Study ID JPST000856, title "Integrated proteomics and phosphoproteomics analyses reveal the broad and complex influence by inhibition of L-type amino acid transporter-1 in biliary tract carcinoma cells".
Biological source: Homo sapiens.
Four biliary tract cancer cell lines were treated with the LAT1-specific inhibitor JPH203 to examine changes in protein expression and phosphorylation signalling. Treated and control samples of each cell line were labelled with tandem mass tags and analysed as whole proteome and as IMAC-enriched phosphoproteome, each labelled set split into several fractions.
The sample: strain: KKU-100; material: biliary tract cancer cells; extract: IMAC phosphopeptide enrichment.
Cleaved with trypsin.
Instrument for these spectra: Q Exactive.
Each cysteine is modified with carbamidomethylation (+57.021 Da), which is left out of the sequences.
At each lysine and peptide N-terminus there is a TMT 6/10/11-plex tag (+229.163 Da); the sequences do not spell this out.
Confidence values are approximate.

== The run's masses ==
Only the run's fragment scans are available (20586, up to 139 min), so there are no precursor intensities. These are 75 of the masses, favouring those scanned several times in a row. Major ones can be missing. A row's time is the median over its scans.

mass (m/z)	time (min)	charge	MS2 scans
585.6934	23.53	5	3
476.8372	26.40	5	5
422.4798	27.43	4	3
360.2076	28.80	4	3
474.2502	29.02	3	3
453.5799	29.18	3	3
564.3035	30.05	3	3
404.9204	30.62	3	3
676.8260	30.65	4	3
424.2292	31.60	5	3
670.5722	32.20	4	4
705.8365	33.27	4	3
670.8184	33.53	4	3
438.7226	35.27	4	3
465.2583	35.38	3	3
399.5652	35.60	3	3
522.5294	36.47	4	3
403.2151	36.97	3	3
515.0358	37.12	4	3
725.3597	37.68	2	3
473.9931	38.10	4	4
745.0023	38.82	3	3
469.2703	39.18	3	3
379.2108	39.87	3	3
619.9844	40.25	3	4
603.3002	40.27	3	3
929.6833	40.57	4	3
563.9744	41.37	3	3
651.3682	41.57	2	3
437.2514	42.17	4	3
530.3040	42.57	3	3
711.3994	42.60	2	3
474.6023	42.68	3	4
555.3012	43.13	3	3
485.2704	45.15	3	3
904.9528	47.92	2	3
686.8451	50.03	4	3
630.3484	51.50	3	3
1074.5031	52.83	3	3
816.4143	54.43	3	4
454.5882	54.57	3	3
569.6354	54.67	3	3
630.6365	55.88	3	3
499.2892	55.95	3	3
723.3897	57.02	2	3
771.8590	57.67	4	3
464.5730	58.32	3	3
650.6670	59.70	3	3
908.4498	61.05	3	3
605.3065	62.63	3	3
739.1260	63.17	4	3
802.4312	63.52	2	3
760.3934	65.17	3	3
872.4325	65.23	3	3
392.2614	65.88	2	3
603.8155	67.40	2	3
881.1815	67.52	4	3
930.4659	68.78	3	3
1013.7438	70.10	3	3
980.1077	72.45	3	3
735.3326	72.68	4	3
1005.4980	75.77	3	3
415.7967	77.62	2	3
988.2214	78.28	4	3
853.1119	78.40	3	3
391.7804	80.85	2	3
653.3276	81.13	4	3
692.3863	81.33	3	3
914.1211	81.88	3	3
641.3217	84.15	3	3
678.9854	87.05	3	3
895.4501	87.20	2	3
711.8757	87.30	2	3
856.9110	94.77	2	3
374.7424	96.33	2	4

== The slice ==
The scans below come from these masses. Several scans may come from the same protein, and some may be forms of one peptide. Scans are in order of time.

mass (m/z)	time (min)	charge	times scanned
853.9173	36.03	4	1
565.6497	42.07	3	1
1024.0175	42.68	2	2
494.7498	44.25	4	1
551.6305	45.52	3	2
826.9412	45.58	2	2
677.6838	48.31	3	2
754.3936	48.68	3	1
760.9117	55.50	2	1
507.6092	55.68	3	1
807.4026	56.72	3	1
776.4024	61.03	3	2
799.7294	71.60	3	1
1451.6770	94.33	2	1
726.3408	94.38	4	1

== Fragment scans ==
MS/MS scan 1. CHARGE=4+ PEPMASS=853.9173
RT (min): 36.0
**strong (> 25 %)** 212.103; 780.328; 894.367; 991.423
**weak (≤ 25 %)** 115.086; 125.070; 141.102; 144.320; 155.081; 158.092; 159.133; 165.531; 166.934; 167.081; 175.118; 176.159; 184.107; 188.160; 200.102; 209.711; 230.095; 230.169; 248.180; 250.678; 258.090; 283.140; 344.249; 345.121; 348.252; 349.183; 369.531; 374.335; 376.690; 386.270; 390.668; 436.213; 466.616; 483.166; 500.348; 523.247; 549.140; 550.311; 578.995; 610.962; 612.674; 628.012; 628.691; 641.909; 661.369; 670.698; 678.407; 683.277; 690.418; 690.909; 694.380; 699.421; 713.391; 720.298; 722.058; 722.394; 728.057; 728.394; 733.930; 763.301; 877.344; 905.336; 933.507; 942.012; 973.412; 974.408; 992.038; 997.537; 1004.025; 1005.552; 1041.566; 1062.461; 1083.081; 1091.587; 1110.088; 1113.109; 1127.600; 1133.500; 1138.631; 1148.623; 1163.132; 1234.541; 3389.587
Peak labels: 175.118 y1, 349.183 y3, 436.213 y4, 523.247 y5, 683.277 y6, 780.328 y7, 390.668 y7++, 894.367 y8, 991.423 y9, 1062.461 y10, 1133.500 y11, 1234.541 y12, 386.270 b1, 641.909 b7++, 699.421 b8++, 466.616 b8+++, 158.092 y1-NH3, 763.301 y7-NH3, 877.344 y8-NH3, 973.412 y9-H2O, 690.418 b8-H2O++, 690.909 b8-NH3++, 733.930 b9-H3PO4++, 1005.552 b15-H3PO4++, 1091.587 b17-H3PO4++, 184.107 int. PN-CO, 200.102 int. QA, 212.103 int. PN, 230.095 int. PC-CO, 258.090 int. PC, 283.140 int. APN, 345.121 int. PCS, 230.169 intact tag
Proposed peptide: RRPASQKDS(ph)GAASEQATAAPNPCSSSSR
How sure: 0.85
Alternative assignments: RRPASQKDSGAAS(ph)EQATAAPNPCSSSSR, 0.10
The doubt is over which residue is modified.

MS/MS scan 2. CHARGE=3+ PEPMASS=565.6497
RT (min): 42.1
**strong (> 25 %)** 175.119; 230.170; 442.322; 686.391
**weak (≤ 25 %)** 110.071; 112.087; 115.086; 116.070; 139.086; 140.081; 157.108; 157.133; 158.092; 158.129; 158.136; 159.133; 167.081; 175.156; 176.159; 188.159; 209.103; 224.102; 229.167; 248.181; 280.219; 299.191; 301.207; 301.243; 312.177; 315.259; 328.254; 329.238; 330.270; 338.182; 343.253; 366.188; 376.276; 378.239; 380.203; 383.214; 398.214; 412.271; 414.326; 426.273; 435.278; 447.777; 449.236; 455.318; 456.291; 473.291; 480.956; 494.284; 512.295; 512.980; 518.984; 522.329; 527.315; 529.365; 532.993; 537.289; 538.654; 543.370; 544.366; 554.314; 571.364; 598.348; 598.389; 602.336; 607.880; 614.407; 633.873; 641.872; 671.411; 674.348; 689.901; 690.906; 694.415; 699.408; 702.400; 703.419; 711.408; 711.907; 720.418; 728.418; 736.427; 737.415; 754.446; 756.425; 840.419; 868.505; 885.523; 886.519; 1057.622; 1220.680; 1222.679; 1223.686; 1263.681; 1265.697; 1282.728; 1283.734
Peak labels: 175.119 y1, 343.253 b1, 442.322 b2, 571.364 b3, 686.391 b4, 522.329 b5++, 157.108 y1-H2O, 158.092 y1-NH3, 554.314 y5-H3PO4, 456.291 y6-H3PO4++, 633.873 b8-H3PO4++, 674.348 b8-NH3++, 315.259 a1, 414.326 a2, 543.370 a3, 532.993 prec-H3PO4+++, 602.336 int. EDK, 112.087 R-NH3 immonium, 230.170 intact tag
Proposed peptide: LVEDKPGS(ph)RR
How sure: 0.99

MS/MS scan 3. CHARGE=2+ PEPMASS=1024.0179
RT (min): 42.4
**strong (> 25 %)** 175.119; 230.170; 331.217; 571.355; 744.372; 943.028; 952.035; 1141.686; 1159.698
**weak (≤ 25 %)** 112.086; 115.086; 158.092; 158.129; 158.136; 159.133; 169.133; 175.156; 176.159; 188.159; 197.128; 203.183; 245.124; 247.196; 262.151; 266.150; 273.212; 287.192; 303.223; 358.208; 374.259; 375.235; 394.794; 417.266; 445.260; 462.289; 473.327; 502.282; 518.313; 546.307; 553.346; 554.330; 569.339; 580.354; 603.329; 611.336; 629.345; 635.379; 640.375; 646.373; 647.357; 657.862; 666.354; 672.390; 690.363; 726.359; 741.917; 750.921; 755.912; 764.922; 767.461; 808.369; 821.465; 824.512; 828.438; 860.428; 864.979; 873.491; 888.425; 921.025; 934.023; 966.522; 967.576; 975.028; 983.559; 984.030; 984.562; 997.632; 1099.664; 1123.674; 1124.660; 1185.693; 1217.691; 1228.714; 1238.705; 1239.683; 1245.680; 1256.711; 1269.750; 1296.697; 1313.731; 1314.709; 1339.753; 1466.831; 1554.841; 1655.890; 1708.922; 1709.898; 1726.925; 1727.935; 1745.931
Peak labels: 175.119 y1, 262.151 y2, 375.235 y3, 571.355 y5, 331.217 b1, 445.260 b2, 546.307 b3, 808.369 b5, 158.092 y1-NH3, 245.124 y2-NH3, 358.208 y3-NH3, 553.346 y5-H2O, 554.330 y5-NH3, 640.375 y6-H2O, 997.632 y7-H2O, 1141.686 y9-H3PO4, 611.336 y9-H2O++, 1256.711 y10-H3PO4, 629.345 b4-CH4SO, 744.372 b5-CH4SO, 303.223 a1, 417.266 a2, 518.313 a3, 975.028 prec-H3PO4++, 112.086 R-NH3 immonium, 230.170 intact tag
Proposed peptide: TNTM(ox)N(deam)GS(ph)KSPVISR
How sure: 0.80

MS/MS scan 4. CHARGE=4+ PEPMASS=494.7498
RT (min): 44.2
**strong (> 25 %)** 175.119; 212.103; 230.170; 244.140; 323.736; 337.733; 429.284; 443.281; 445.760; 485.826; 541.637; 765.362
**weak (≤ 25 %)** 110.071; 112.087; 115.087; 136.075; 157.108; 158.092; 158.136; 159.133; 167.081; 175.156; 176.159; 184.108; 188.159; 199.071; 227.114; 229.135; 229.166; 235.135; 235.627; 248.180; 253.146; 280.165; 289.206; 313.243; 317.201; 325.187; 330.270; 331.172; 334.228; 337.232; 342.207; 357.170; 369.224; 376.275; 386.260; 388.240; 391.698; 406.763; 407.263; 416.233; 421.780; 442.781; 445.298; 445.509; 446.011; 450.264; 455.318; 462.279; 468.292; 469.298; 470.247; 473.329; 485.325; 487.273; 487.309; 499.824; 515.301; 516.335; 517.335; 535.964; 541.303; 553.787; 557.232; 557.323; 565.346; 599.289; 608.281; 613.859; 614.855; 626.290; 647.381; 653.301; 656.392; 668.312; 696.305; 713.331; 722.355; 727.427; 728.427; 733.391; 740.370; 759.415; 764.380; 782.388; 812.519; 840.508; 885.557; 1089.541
Peak labels: 175.119 y1, 317.201 b1, 337.733 b2++, 386.260 b3++, 885.557 b4, 443.281 b4++, 499.824 b5++, 157.108 y1-H2O, 158.092 y1-NH3, 244.140 y2-H3PO4, 487.273 y4-H3PO4, 647.381 b8-H3PO4++, 289.206 a1, 325.187 int. PNL, 112.087 R-NH3 immonium, 230.170 intact tag
Proposed peptide: SKPNLPS(ph)ESRS(ph)R
How sure: 0.85
Alternative assignments: SKPNLPSES(ph)RS(ph)R, 0.05; SKPNLPS(ph)ES(ph)RSR, 0.05
The doubt is over which residue is modified.

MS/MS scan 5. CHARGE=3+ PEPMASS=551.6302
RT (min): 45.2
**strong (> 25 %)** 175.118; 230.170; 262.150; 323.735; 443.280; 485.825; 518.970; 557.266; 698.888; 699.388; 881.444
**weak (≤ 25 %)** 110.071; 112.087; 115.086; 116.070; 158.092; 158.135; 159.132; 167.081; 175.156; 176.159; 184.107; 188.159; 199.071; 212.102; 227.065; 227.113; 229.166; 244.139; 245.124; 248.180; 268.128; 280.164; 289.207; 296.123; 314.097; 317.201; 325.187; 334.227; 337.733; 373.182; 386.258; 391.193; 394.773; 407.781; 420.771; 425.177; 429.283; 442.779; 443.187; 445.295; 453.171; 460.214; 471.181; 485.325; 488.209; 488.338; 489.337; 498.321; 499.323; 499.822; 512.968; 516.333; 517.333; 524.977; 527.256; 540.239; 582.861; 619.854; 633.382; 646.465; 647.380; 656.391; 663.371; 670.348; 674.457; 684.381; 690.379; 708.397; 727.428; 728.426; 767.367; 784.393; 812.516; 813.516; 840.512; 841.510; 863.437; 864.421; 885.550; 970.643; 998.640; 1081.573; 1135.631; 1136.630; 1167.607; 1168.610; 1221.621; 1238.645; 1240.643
Against scan 4, this peptide measures about 323.10 Da lighter. Recurring here: scan 4's b1, b2++, b3++, b4, b4++, b5++ and y1.
Peak labels: 175.118 y1, 262.150 y2, 391.193 y3, 317.201 b1, 674.457 b2, 337.733 b2++, 386.258 b3++, 885.550 b4, 443.280 b4++, 998.640 b5, 499.822 b5++, 158.092 y1-NH3, 244.139 y2-H2O, 245.124 y2-NH3, 373.182 y3-H2O, 460.214 y4-H3PO4, 557.266 y5-H3PO4, 670.348 y6-H3PO4, 784.393 y7-H3PO4, 881.444 y8-H3PO4, 619.854 y9-H3PO4++, 582.861 b7-H3PO4++, 647.380 b8-H3PO4++, 289.207 a1, 646.465 a2, 970.643 a5, 518.970 prec-H3PO4+++, 325.187 int. PNL, 112.087 R-NH3 immonium, 230.170 intact tag
Proposed peptide: SKPNLPS(ph)ESR
How sure: 0.99

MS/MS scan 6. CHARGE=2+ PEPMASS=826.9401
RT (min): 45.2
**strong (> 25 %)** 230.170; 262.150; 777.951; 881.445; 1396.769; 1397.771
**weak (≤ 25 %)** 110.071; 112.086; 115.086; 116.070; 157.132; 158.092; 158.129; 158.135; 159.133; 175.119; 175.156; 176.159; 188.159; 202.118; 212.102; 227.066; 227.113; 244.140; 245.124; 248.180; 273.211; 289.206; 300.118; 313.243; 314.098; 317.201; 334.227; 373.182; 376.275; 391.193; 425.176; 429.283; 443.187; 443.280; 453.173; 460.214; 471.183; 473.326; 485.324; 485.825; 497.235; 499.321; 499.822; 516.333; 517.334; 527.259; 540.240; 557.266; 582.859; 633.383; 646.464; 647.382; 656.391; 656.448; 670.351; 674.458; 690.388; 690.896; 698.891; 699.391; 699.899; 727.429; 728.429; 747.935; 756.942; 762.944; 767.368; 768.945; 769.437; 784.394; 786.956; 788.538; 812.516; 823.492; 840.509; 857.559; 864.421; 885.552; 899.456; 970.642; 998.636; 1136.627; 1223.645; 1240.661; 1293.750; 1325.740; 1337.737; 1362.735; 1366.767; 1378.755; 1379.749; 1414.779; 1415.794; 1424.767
Same neutral mass as scan 5, at another charge and at about the same time. Recurring here: that scan's b1, b2, b4, b5, b5++, y1, y2 and y3.
Peak labels: 175.119 y1, 262.150 y2, 391.193 y3, 317.201 b1, 674.458 b2, 885.552 b4, 998.636 b5, 499.822 b5++, 158.092 y1-NH3, 244.140 y2-H2O, 245.124 y2-NH3, 373.182 y3-H2O, 460.214 y4-H3PO4, 557.266 y5-H3PO4, 670.351 y6-H3PO4, 784.394 y7-H3PO4, 881.445 y8-H3PO4, 656.448 b2-H2O, 582.859 b7-H3PO4++, 1293.750 b8-H3PO4, 647.382 b8-H3PO4++, 690.896 b9-H3PO4++, 289.206 a1, 646.464 a2, 857.559 a4, 970.642 a5, 777.951 prec-H3PO4++, 212.102 int. PN, 112.086 R-NH3 immonium, 230.170 intact tag
Proposed peptide: SKPNLPS(ph)ESR
How sure: 0.99

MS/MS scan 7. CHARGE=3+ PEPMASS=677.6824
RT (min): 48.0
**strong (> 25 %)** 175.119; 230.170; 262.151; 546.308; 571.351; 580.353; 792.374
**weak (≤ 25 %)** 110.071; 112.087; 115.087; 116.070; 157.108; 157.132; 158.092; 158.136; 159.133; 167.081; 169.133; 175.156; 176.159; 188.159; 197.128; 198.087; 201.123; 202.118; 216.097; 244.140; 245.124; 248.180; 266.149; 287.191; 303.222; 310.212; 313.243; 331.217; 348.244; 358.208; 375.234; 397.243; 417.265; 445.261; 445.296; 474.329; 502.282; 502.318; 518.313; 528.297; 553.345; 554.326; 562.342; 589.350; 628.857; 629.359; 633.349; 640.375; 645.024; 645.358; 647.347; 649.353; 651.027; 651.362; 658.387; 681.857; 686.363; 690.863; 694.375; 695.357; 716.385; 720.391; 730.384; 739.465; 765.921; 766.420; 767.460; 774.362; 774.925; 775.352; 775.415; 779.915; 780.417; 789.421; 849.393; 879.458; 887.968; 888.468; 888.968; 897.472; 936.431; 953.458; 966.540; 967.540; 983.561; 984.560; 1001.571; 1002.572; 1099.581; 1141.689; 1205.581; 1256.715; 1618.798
Peak labels: 175.119 y1, 262.151 y2, 375.234 y3, 571.351 y5, 658.387 y6, 331.217 b1, 445.261 b2, 546.308 b3, 792.374 b5, 849.393 b6, 157.108 y1-H2O, 158.092 y1-NH3, 244.140 y2-H2O, 245.124 y2-NH3, 358.208 y3-NH3, 553.345 y5-H2O, 554.326 y5-NH3, 640.375 y6-H2O, 1141.689 y9-H3PO4, 1256.715 y10-H3PO4, 628.857 y10-H3PO4++, 694.375 y11-H3PO4++, 528.297 b3-H2O, 774.362 b5-H2O, 775.352 b5-NH3, 681.857 b9-H3PO4++, 730.384 b10-H3PO4++, 779.915 b11-H3PO4++, 303.222 a1, 417.265 a2, 518.313 a3, 645.024 prec-H3PO4+++, 169.133 int. PV-CO, 197.128 int. PV, 198.087 int. NT-H2O, 201.123 int. IS, 216.097 int. NT, 310.212 int. PVI, 397.243 int. SPVI, 445.296 int. KS, 112.087 R-NH3 immonium, 230.170 intact tag, 629.359 y10-H3PO4++ isotope, 645.358 prec-H3PO4+++ isotope, 780.417 b11-H3PO4++ isotope
Proposed peptide: TNTMN(deam)GS(ph)KSPVISR
How sure: 0.90

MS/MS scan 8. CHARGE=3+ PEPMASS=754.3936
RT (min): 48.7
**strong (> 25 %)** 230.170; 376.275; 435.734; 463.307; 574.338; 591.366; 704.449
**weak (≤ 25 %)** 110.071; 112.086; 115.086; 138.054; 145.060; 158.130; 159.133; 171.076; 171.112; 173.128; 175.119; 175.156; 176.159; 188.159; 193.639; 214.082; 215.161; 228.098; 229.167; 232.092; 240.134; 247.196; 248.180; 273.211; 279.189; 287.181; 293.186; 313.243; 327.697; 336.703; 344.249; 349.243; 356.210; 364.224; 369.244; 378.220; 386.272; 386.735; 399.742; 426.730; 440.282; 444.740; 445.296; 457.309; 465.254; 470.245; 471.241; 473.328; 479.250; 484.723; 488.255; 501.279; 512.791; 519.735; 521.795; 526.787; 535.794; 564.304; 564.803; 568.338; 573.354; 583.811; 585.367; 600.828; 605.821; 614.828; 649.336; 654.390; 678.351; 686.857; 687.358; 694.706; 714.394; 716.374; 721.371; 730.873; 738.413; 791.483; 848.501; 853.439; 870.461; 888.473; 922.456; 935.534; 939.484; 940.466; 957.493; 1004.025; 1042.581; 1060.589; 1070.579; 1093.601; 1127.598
Peak labels: 376.275 y1, 463.307 y2, 591.366 y3, 704.449 y4, 791.483 y5, 848.501 y6, 935.534 y7, 1093.601 y9, 386.272 b1, 193.639 b1++, 457.309 b2, 585.367 b3, 293.186 b3++, 484.723 b6++, 445.296 y2-H2O, 573.354 y3-H2O, 574.338 y3-NH3, 287.181 y3-H2O++, 440.282 b2-NH3, 568.338 b3-NH3, 654.390 b4-H3PO4, 327.697 b4-H3PO4++, 378.220 b5-H3PO4++, 870.461 b6-H3PO4, 435.734 b6-H3PO4++, 957.493 b7-H3PO4, 479.250 b7-H3PO4++, 1070.579 b8-H3PO4, 535.794 b8-H3PO4++, 1127.598 b9-H3PO4, 564.304 b9-H3PO4++, 614.828 b10-H3PO4++, 686.857 b12-H3PO4++, 145.060 int. SG, 171.112 int. LG, 214.082 int. SGS-H2O, 232.092 int. SGS, 112.086 R-NH3 immonium, 230.170 intact tag, 687.358 b12-H3PO4++ isotope
Proposed peptide: RAQS(ph)TDSLGTSGSLQSK
How sure: 0.70
Alternative assignments: RAQST(ph)DSLGTSGSLQSK, 0.15
The doubt is over which residue is modified.

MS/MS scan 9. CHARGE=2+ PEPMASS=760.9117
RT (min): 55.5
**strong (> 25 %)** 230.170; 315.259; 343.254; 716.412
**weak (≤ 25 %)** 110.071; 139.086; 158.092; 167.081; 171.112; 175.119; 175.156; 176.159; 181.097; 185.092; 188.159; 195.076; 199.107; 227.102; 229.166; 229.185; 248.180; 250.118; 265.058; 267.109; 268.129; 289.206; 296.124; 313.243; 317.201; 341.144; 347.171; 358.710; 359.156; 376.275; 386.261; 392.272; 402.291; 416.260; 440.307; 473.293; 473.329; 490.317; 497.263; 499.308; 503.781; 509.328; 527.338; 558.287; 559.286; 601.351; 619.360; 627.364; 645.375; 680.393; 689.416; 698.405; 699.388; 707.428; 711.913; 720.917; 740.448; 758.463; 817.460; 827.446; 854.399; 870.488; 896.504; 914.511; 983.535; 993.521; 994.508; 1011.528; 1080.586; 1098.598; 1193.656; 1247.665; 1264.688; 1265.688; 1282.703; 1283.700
Peak labels: 376.275 y1, 490.317 y2, 619.360 y3, 716.412 y4, 358.710 y4++, 817.460 y5, 914.511 y6, 343.254 b1, 440.307 b2, 473.293 y2-NH3, 601.351 y3-H2O, 698.405 y4-H2O, 699.388 y4-NH3, 896.504 y6-H2O, 983.535 y7-H3PO4, 1080.586 y8-H3PO4, 509.328 b3-H3PO4, 707.428 b5-H3PO4, 315.259 a1, 711.913 prec-H3PO4++, 171.112 int. PT-CO, 181.097 int. PT-H2O, 199.107 int. PT, 227.102 int. PE, 265.058 int. PS(ph), 341.144 int. PEN, 230.170 intact tag
Proposed peptide: LPS(ph)PTPENK
How sure: 0.99

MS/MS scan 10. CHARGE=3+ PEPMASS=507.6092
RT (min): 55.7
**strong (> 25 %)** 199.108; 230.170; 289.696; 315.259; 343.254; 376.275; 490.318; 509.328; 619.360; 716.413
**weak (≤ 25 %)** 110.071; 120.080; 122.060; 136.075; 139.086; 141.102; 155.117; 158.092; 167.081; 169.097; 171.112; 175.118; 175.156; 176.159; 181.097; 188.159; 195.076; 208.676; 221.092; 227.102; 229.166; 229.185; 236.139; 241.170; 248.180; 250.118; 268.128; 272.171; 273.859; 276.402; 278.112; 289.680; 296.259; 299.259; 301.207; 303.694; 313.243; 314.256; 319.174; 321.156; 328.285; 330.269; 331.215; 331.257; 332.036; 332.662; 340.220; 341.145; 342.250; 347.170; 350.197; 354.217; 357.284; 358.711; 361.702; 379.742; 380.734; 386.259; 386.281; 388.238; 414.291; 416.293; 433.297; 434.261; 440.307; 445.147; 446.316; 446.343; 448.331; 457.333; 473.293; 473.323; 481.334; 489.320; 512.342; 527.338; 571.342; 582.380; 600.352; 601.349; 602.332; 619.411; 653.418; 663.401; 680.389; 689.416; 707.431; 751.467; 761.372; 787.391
The same neutral mass as scan 9, at another charge and at about the same time. The peaks in common include scan 9's b1, b2, y1, y2, y3, y4 and y4++.
Peak labels: 376.275 y1, 490.318 y2, 619.360 y3, 716.413 y4, 358.711 y4++, 343.254 b1, 440.307 b2, 473.293 y2-NH3, 601.349 y3-H2O, 602.332 y3-NH3, 350.197 y4-NH3++, 509.328 b3-H3PO4, 707.431 b5-H3PO4, 787.391 b5-H2O, 315.259 a1, 341.145 int. PEN, 230.170 intact tag
Proposed peptide: LPS(ph)PTPENK
How sure: 0.90
Alternative assignments: LPSPT(ph)PENK, 0.10
The doubt is over which residue is modified.

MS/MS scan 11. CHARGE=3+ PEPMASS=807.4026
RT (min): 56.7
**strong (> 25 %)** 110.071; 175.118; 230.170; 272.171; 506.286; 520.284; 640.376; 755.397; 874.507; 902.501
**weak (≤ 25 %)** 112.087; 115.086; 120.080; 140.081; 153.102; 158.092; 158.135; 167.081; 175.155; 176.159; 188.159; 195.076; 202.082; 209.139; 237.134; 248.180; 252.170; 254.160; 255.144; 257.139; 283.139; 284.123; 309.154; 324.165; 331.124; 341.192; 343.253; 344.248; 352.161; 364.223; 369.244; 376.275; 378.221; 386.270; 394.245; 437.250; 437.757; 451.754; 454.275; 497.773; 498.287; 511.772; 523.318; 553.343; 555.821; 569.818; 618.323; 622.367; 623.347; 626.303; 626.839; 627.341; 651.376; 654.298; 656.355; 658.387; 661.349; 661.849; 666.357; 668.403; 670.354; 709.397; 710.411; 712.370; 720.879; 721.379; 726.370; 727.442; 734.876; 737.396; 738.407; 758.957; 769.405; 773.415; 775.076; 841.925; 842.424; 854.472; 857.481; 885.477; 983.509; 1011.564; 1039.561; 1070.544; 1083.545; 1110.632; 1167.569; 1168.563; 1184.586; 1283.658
Peak labels: 175.118 y1, 272.171 y2, 386.270 b1, 668.403 b4, 378.221 b5++, 902.501 b6, 451.754 b6++, 1039.561 b7, 520.284 b7++, 569.818 b8++, 626.839 b9++, 670.354 b10++, 734.876 b11++, 841.925 b13++, 158.092 y1-NH3, 254.160 y2-H2O, 255.144 y2-NH3, 341.192 y3-H2O, 454.275 y4-H2O, 553.343 y5-H2O, 640.376 y6-H3PO4, 755.397 y7-H3PO4, 854.472 y8-H3PO4, 983.509 y9-H3PO4, 1070.544 y10-H3PO4, 1184.586 y11-H3PO4, 1283.658 y12-H3PO4, 523.318 b3-NH3, 651.376 b4-NH3, 738.407 b5-NH3, 885.477 b6-NH3, 511.772 b7-NH3++, 618.323 b9-NH3++, 661.349 b10-H2O++, 726.370 b11-NH3++, 874.507 a6, 1011.564 a7, 202.082 int. NS, 209.139 int. HV-CO, 237.134 int. HV, 283.139 int. PGQ, 331.124 int. NSE, 654.298 int. PGQSFH, 110.071 H immonium, 112.087 R-NH3 immonium, 120.080 F immonium, 230.170 intact tag, 627.341 b9++ isotope, 661.849 b10-H2O++ isotope
Proposed peptide: RPGQSFHVNSEVN(deam)S(ph)VLSPR
How sure: 0.90

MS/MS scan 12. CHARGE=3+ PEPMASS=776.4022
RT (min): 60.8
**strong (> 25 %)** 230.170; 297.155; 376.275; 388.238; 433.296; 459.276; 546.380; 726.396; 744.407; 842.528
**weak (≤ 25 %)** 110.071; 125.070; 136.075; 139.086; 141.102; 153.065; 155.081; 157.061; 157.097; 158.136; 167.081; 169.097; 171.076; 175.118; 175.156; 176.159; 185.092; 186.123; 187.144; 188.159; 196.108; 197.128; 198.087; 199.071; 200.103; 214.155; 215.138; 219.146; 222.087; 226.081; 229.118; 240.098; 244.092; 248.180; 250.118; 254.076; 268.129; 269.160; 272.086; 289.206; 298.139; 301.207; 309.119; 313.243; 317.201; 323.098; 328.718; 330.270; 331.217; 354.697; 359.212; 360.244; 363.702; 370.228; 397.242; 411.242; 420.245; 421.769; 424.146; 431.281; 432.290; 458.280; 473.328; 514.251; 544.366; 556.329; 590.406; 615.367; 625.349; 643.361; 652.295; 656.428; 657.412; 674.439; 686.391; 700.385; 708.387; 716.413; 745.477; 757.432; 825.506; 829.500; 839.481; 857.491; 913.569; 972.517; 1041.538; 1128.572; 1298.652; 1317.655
Peak labels: 376.275 y1, 433.296 y2, 546.380 y3, 674.439 y4, 745.477 y5, 842.528 y6, 421.769 y6++, 913.569 y7, 317.201 b1, 388.238 b2, 459.276 b3, 556.329 b4, 643.361 b5, 744.407 b6, 857.491 b7, 972.517 b8, 656.428 y4-H2O, 657.412 y4-NH3, 825.506 y6-NH3, 370.228 b2-H2O, 625.349 b5-H2O, 726.396 b6-H2O, 839.481 b7-H2O, 1041.538 b9-H3PO4, 1128.572 b10-H3PO4, 289.206 a1, 360.244 a2, 431.281 a3, 615.367 a5, 716.413 a6, 829.500 a7, 141.102 int. AP-CO, 157.097 int. PS-CO, 167.081 int. PS-H2O, 169.097 int. AP, 185.092 int. PS, 187.144 int. TL-CO, 197.128 int. TL-H2O, 200.103 int. AQ, 215.138 int. TL, 229.118 int. LD, 297.155 int. PAQ, 514.251 int. PSTLD, 230.170 intact tag
Proposed peptide: SAAPSTLDS(ph)SSTAPAQLGK
How sure: 0.40
Alternative assignments: SAAPSTLDSS(ph)STAPAQLGK, 0.25; SAAPSTLDSSS(ph)TAPAQLGK, 0.25; SAAPSTLDSSST(ph)APAQLGK, 0.10
The doubt is over which residue is modified.

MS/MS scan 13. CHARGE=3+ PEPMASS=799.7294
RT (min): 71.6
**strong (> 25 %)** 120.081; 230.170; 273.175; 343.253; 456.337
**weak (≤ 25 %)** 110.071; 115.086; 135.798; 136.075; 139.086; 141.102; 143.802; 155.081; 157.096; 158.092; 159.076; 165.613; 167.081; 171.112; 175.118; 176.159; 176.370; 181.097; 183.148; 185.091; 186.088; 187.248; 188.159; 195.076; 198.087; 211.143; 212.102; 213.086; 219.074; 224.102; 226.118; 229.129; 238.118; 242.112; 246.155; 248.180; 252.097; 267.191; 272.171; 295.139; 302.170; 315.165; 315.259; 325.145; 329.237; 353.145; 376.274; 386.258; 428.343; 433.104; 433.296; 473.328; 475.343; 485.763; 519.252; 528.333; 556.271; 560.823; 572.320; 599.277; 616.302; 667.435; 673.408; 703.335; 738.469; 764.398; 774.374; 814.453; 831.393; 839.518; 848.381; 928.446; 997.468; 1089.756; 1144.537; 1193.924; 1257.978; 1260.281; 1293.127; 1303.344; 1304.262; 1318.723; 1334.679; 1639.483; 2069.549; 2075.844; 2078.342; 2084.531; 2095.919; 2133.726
Peak labels: 175.118 y1, 246.155 y2, 519.252 y5, 616.302 y6, 703.335 y7, 774.374 y8, 831.393 y9, 928.446 y10, 343.253 b1, 456.337 b2, 667.435 b4, 738.469 b5, 839.518 b6, 158.092 y1-NH3, 229.129 y2-NH3, 599.277 y6-NH3, 997.468 y11-H3PO4, 1144.537 y12-H3PO4, 315.259 a1, 428.343 a2, 224.102 int. SPG-H2O, 226.118 int. PGA, 242.112 int. SPG, 120.081 F immonium, 230.170 intact tag
Proposed peptide: LIPNATGTGTFS(ph)PGASPGSEAR
How sure: 0.95

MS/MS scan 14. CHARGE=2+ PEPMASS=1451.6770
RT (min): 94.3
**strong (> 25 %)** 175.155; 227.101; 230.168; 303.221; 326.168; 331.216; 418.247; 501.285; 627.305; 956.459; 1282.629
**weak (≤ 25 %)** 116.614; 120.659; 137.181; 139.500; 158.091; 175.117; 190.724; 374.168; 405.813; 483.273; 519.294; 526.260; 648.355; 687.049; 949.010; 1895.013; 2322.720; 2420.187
Peak labels: 175.117 y1, 526.260 y4, 627.305 y5, 956.459 y8, 331.216 b1, 418.247 b2, 519.294 b3, 158.091 y1-NH3, 501.285 b3-H2O, 648.355 b4-H2O, 303.221 a1, 227.101 int. PE, 326.168 int. PEV, 374.168 int. PEF, 230.168 intact tag
Proposed peptide: TSTFCGT(ph)PEFLAPEVLTDTSYTR
How sure: 0.70
Alternative assignments: TST(ph)FCGTPEFLAPEVLTDTSYTR, 0.15
The doubt is over which residue is modified.

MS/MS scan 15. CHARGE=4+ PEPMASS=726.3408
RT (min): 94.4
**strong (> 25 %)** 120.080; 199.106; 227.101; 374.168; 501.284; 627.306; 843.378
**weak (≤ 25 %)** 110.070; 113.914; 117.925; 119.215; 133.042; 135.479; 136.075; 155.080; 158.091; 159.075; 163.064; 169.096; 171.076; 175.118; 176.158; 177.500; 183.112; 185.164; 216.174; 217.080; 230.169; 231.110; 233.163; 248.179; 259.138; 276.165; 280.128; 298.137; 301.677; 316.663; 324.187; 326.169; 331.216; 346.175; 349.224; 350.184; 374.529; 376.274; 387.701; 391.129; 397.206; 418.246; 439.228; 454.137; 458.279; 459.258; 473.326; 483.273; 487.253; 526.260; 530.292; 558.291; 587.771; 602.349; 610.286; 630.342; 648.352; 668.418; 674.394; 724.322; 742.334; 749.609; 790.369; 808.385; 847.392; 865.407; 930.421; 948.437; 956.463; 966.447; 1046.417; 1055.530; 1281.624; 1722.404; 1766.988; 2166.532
Peak labels: 175.118 y1, 276.165 y2, 439.228 y3, 526.260 y4, 627.306 y5, 742.334 y6, 843.378 y7, 956.463 y8, 1055.530 y9, 1281.624 y11, 331.216 b1, 418.246 b2, 158.091 y1-NH3, 259.138 y2-NH3, 724.322 y6-H2O, 501.284 b3-H3PO4, 648.352 b4-H3PO4, 808.385 b5-H3PO4, 865.407 b6-H3PO4, 966.447 b7-H3PO4, 1046.417 b7-H2O, 280.128 int. APE-H2O, 298.137 int. APE, 326.169 int. PEV, 374.168 int. PEF, 397.206 int. APEV, 487.253 int. PEFL, 558.291 int. PEFLA, 120.080 F immonium, 133.042 C(cam) immonium, 136.075 Y immonium, 230.169 intact tag
Proposed peptide: TST(ph)FCGTPEFLAPEVLTDTSYTR
How sure: 0.95

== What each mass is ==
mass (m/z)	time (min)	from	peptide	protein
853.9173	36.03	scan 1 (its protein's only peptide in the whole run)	RRPASQKDS(ph)GAASEQATAAPNPCSSSSR (site uncertain)	LMF2 (rests on one peptide)
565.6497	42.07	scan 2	LVEDKPGS(ph)RR	SRSF4
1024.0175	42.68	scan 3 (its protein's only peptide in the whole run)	TNTM(ox)N(deam)GS(ph)KSPVISR (uncertain)	ENAH, if the peptide is right (rests on one peptide)
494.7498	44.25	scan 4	SKPNLPS(ph)ESRS(ph)R (site uncertain)	SRSF4
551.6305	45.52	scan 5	SKPNLPS(ph)ESR	SRSF4
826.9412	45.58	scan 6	SKPNLPS(ph)ESR	SRSF4
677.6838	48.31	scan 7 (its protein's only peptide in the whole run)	TNTMN(deam)GS(ph)KSPVISR	ENAH (rests on one peptide)
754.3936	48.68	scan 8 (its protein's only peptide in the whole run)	RAQS(ph)TDSLGTSGSLQSK (site uncertain)	RABEP1 (rests on one peptide)
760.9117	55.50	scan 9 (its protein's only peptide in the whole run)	LPS(ph)PTPENK	DAB2IP (rests on one peptide)
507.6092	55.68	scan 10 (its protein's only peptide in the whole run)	LPS(ph)PTPENK (site uncertain)	DAB2IP (rests on one peptide)
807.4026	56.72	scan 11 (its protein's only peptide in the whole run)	RPGQSFHVNSEVN(deam)S(ph)VLSPR	PUM1 (rests on one peptide)
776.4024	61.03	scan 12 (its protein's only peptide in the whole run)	SAAPSTLDS(ph)SSTAPAQLGK (site uncertain)	SRPRB (rests on one peptide)
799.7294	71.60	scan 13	LIPNATGTGTFS(ph)PGASPGSEAR	PKN1
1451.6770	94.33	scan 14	TSTFCGT(ph)PEFLAPEVLTDTSYTR (site uncertain)	PKN1
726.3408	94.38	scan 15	TST(ph)FCGTPEFLAPEVLTDTSYTR	PKN1

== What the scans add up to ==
- Scans 2, 4, 5 and 6: 3 peptides of Serine/arginine-rich splicing factor 4 (SRSF4, Q08170). These scans cover residues 172-181 and 450-461 of its 494 residues.
- Scans 13, 14 and 15: 2 peptides of Serine/threonine-protein kinase N1 (PKN1, Q16512). These scans cover residues 522-543 and 772-794 of its 942 residues.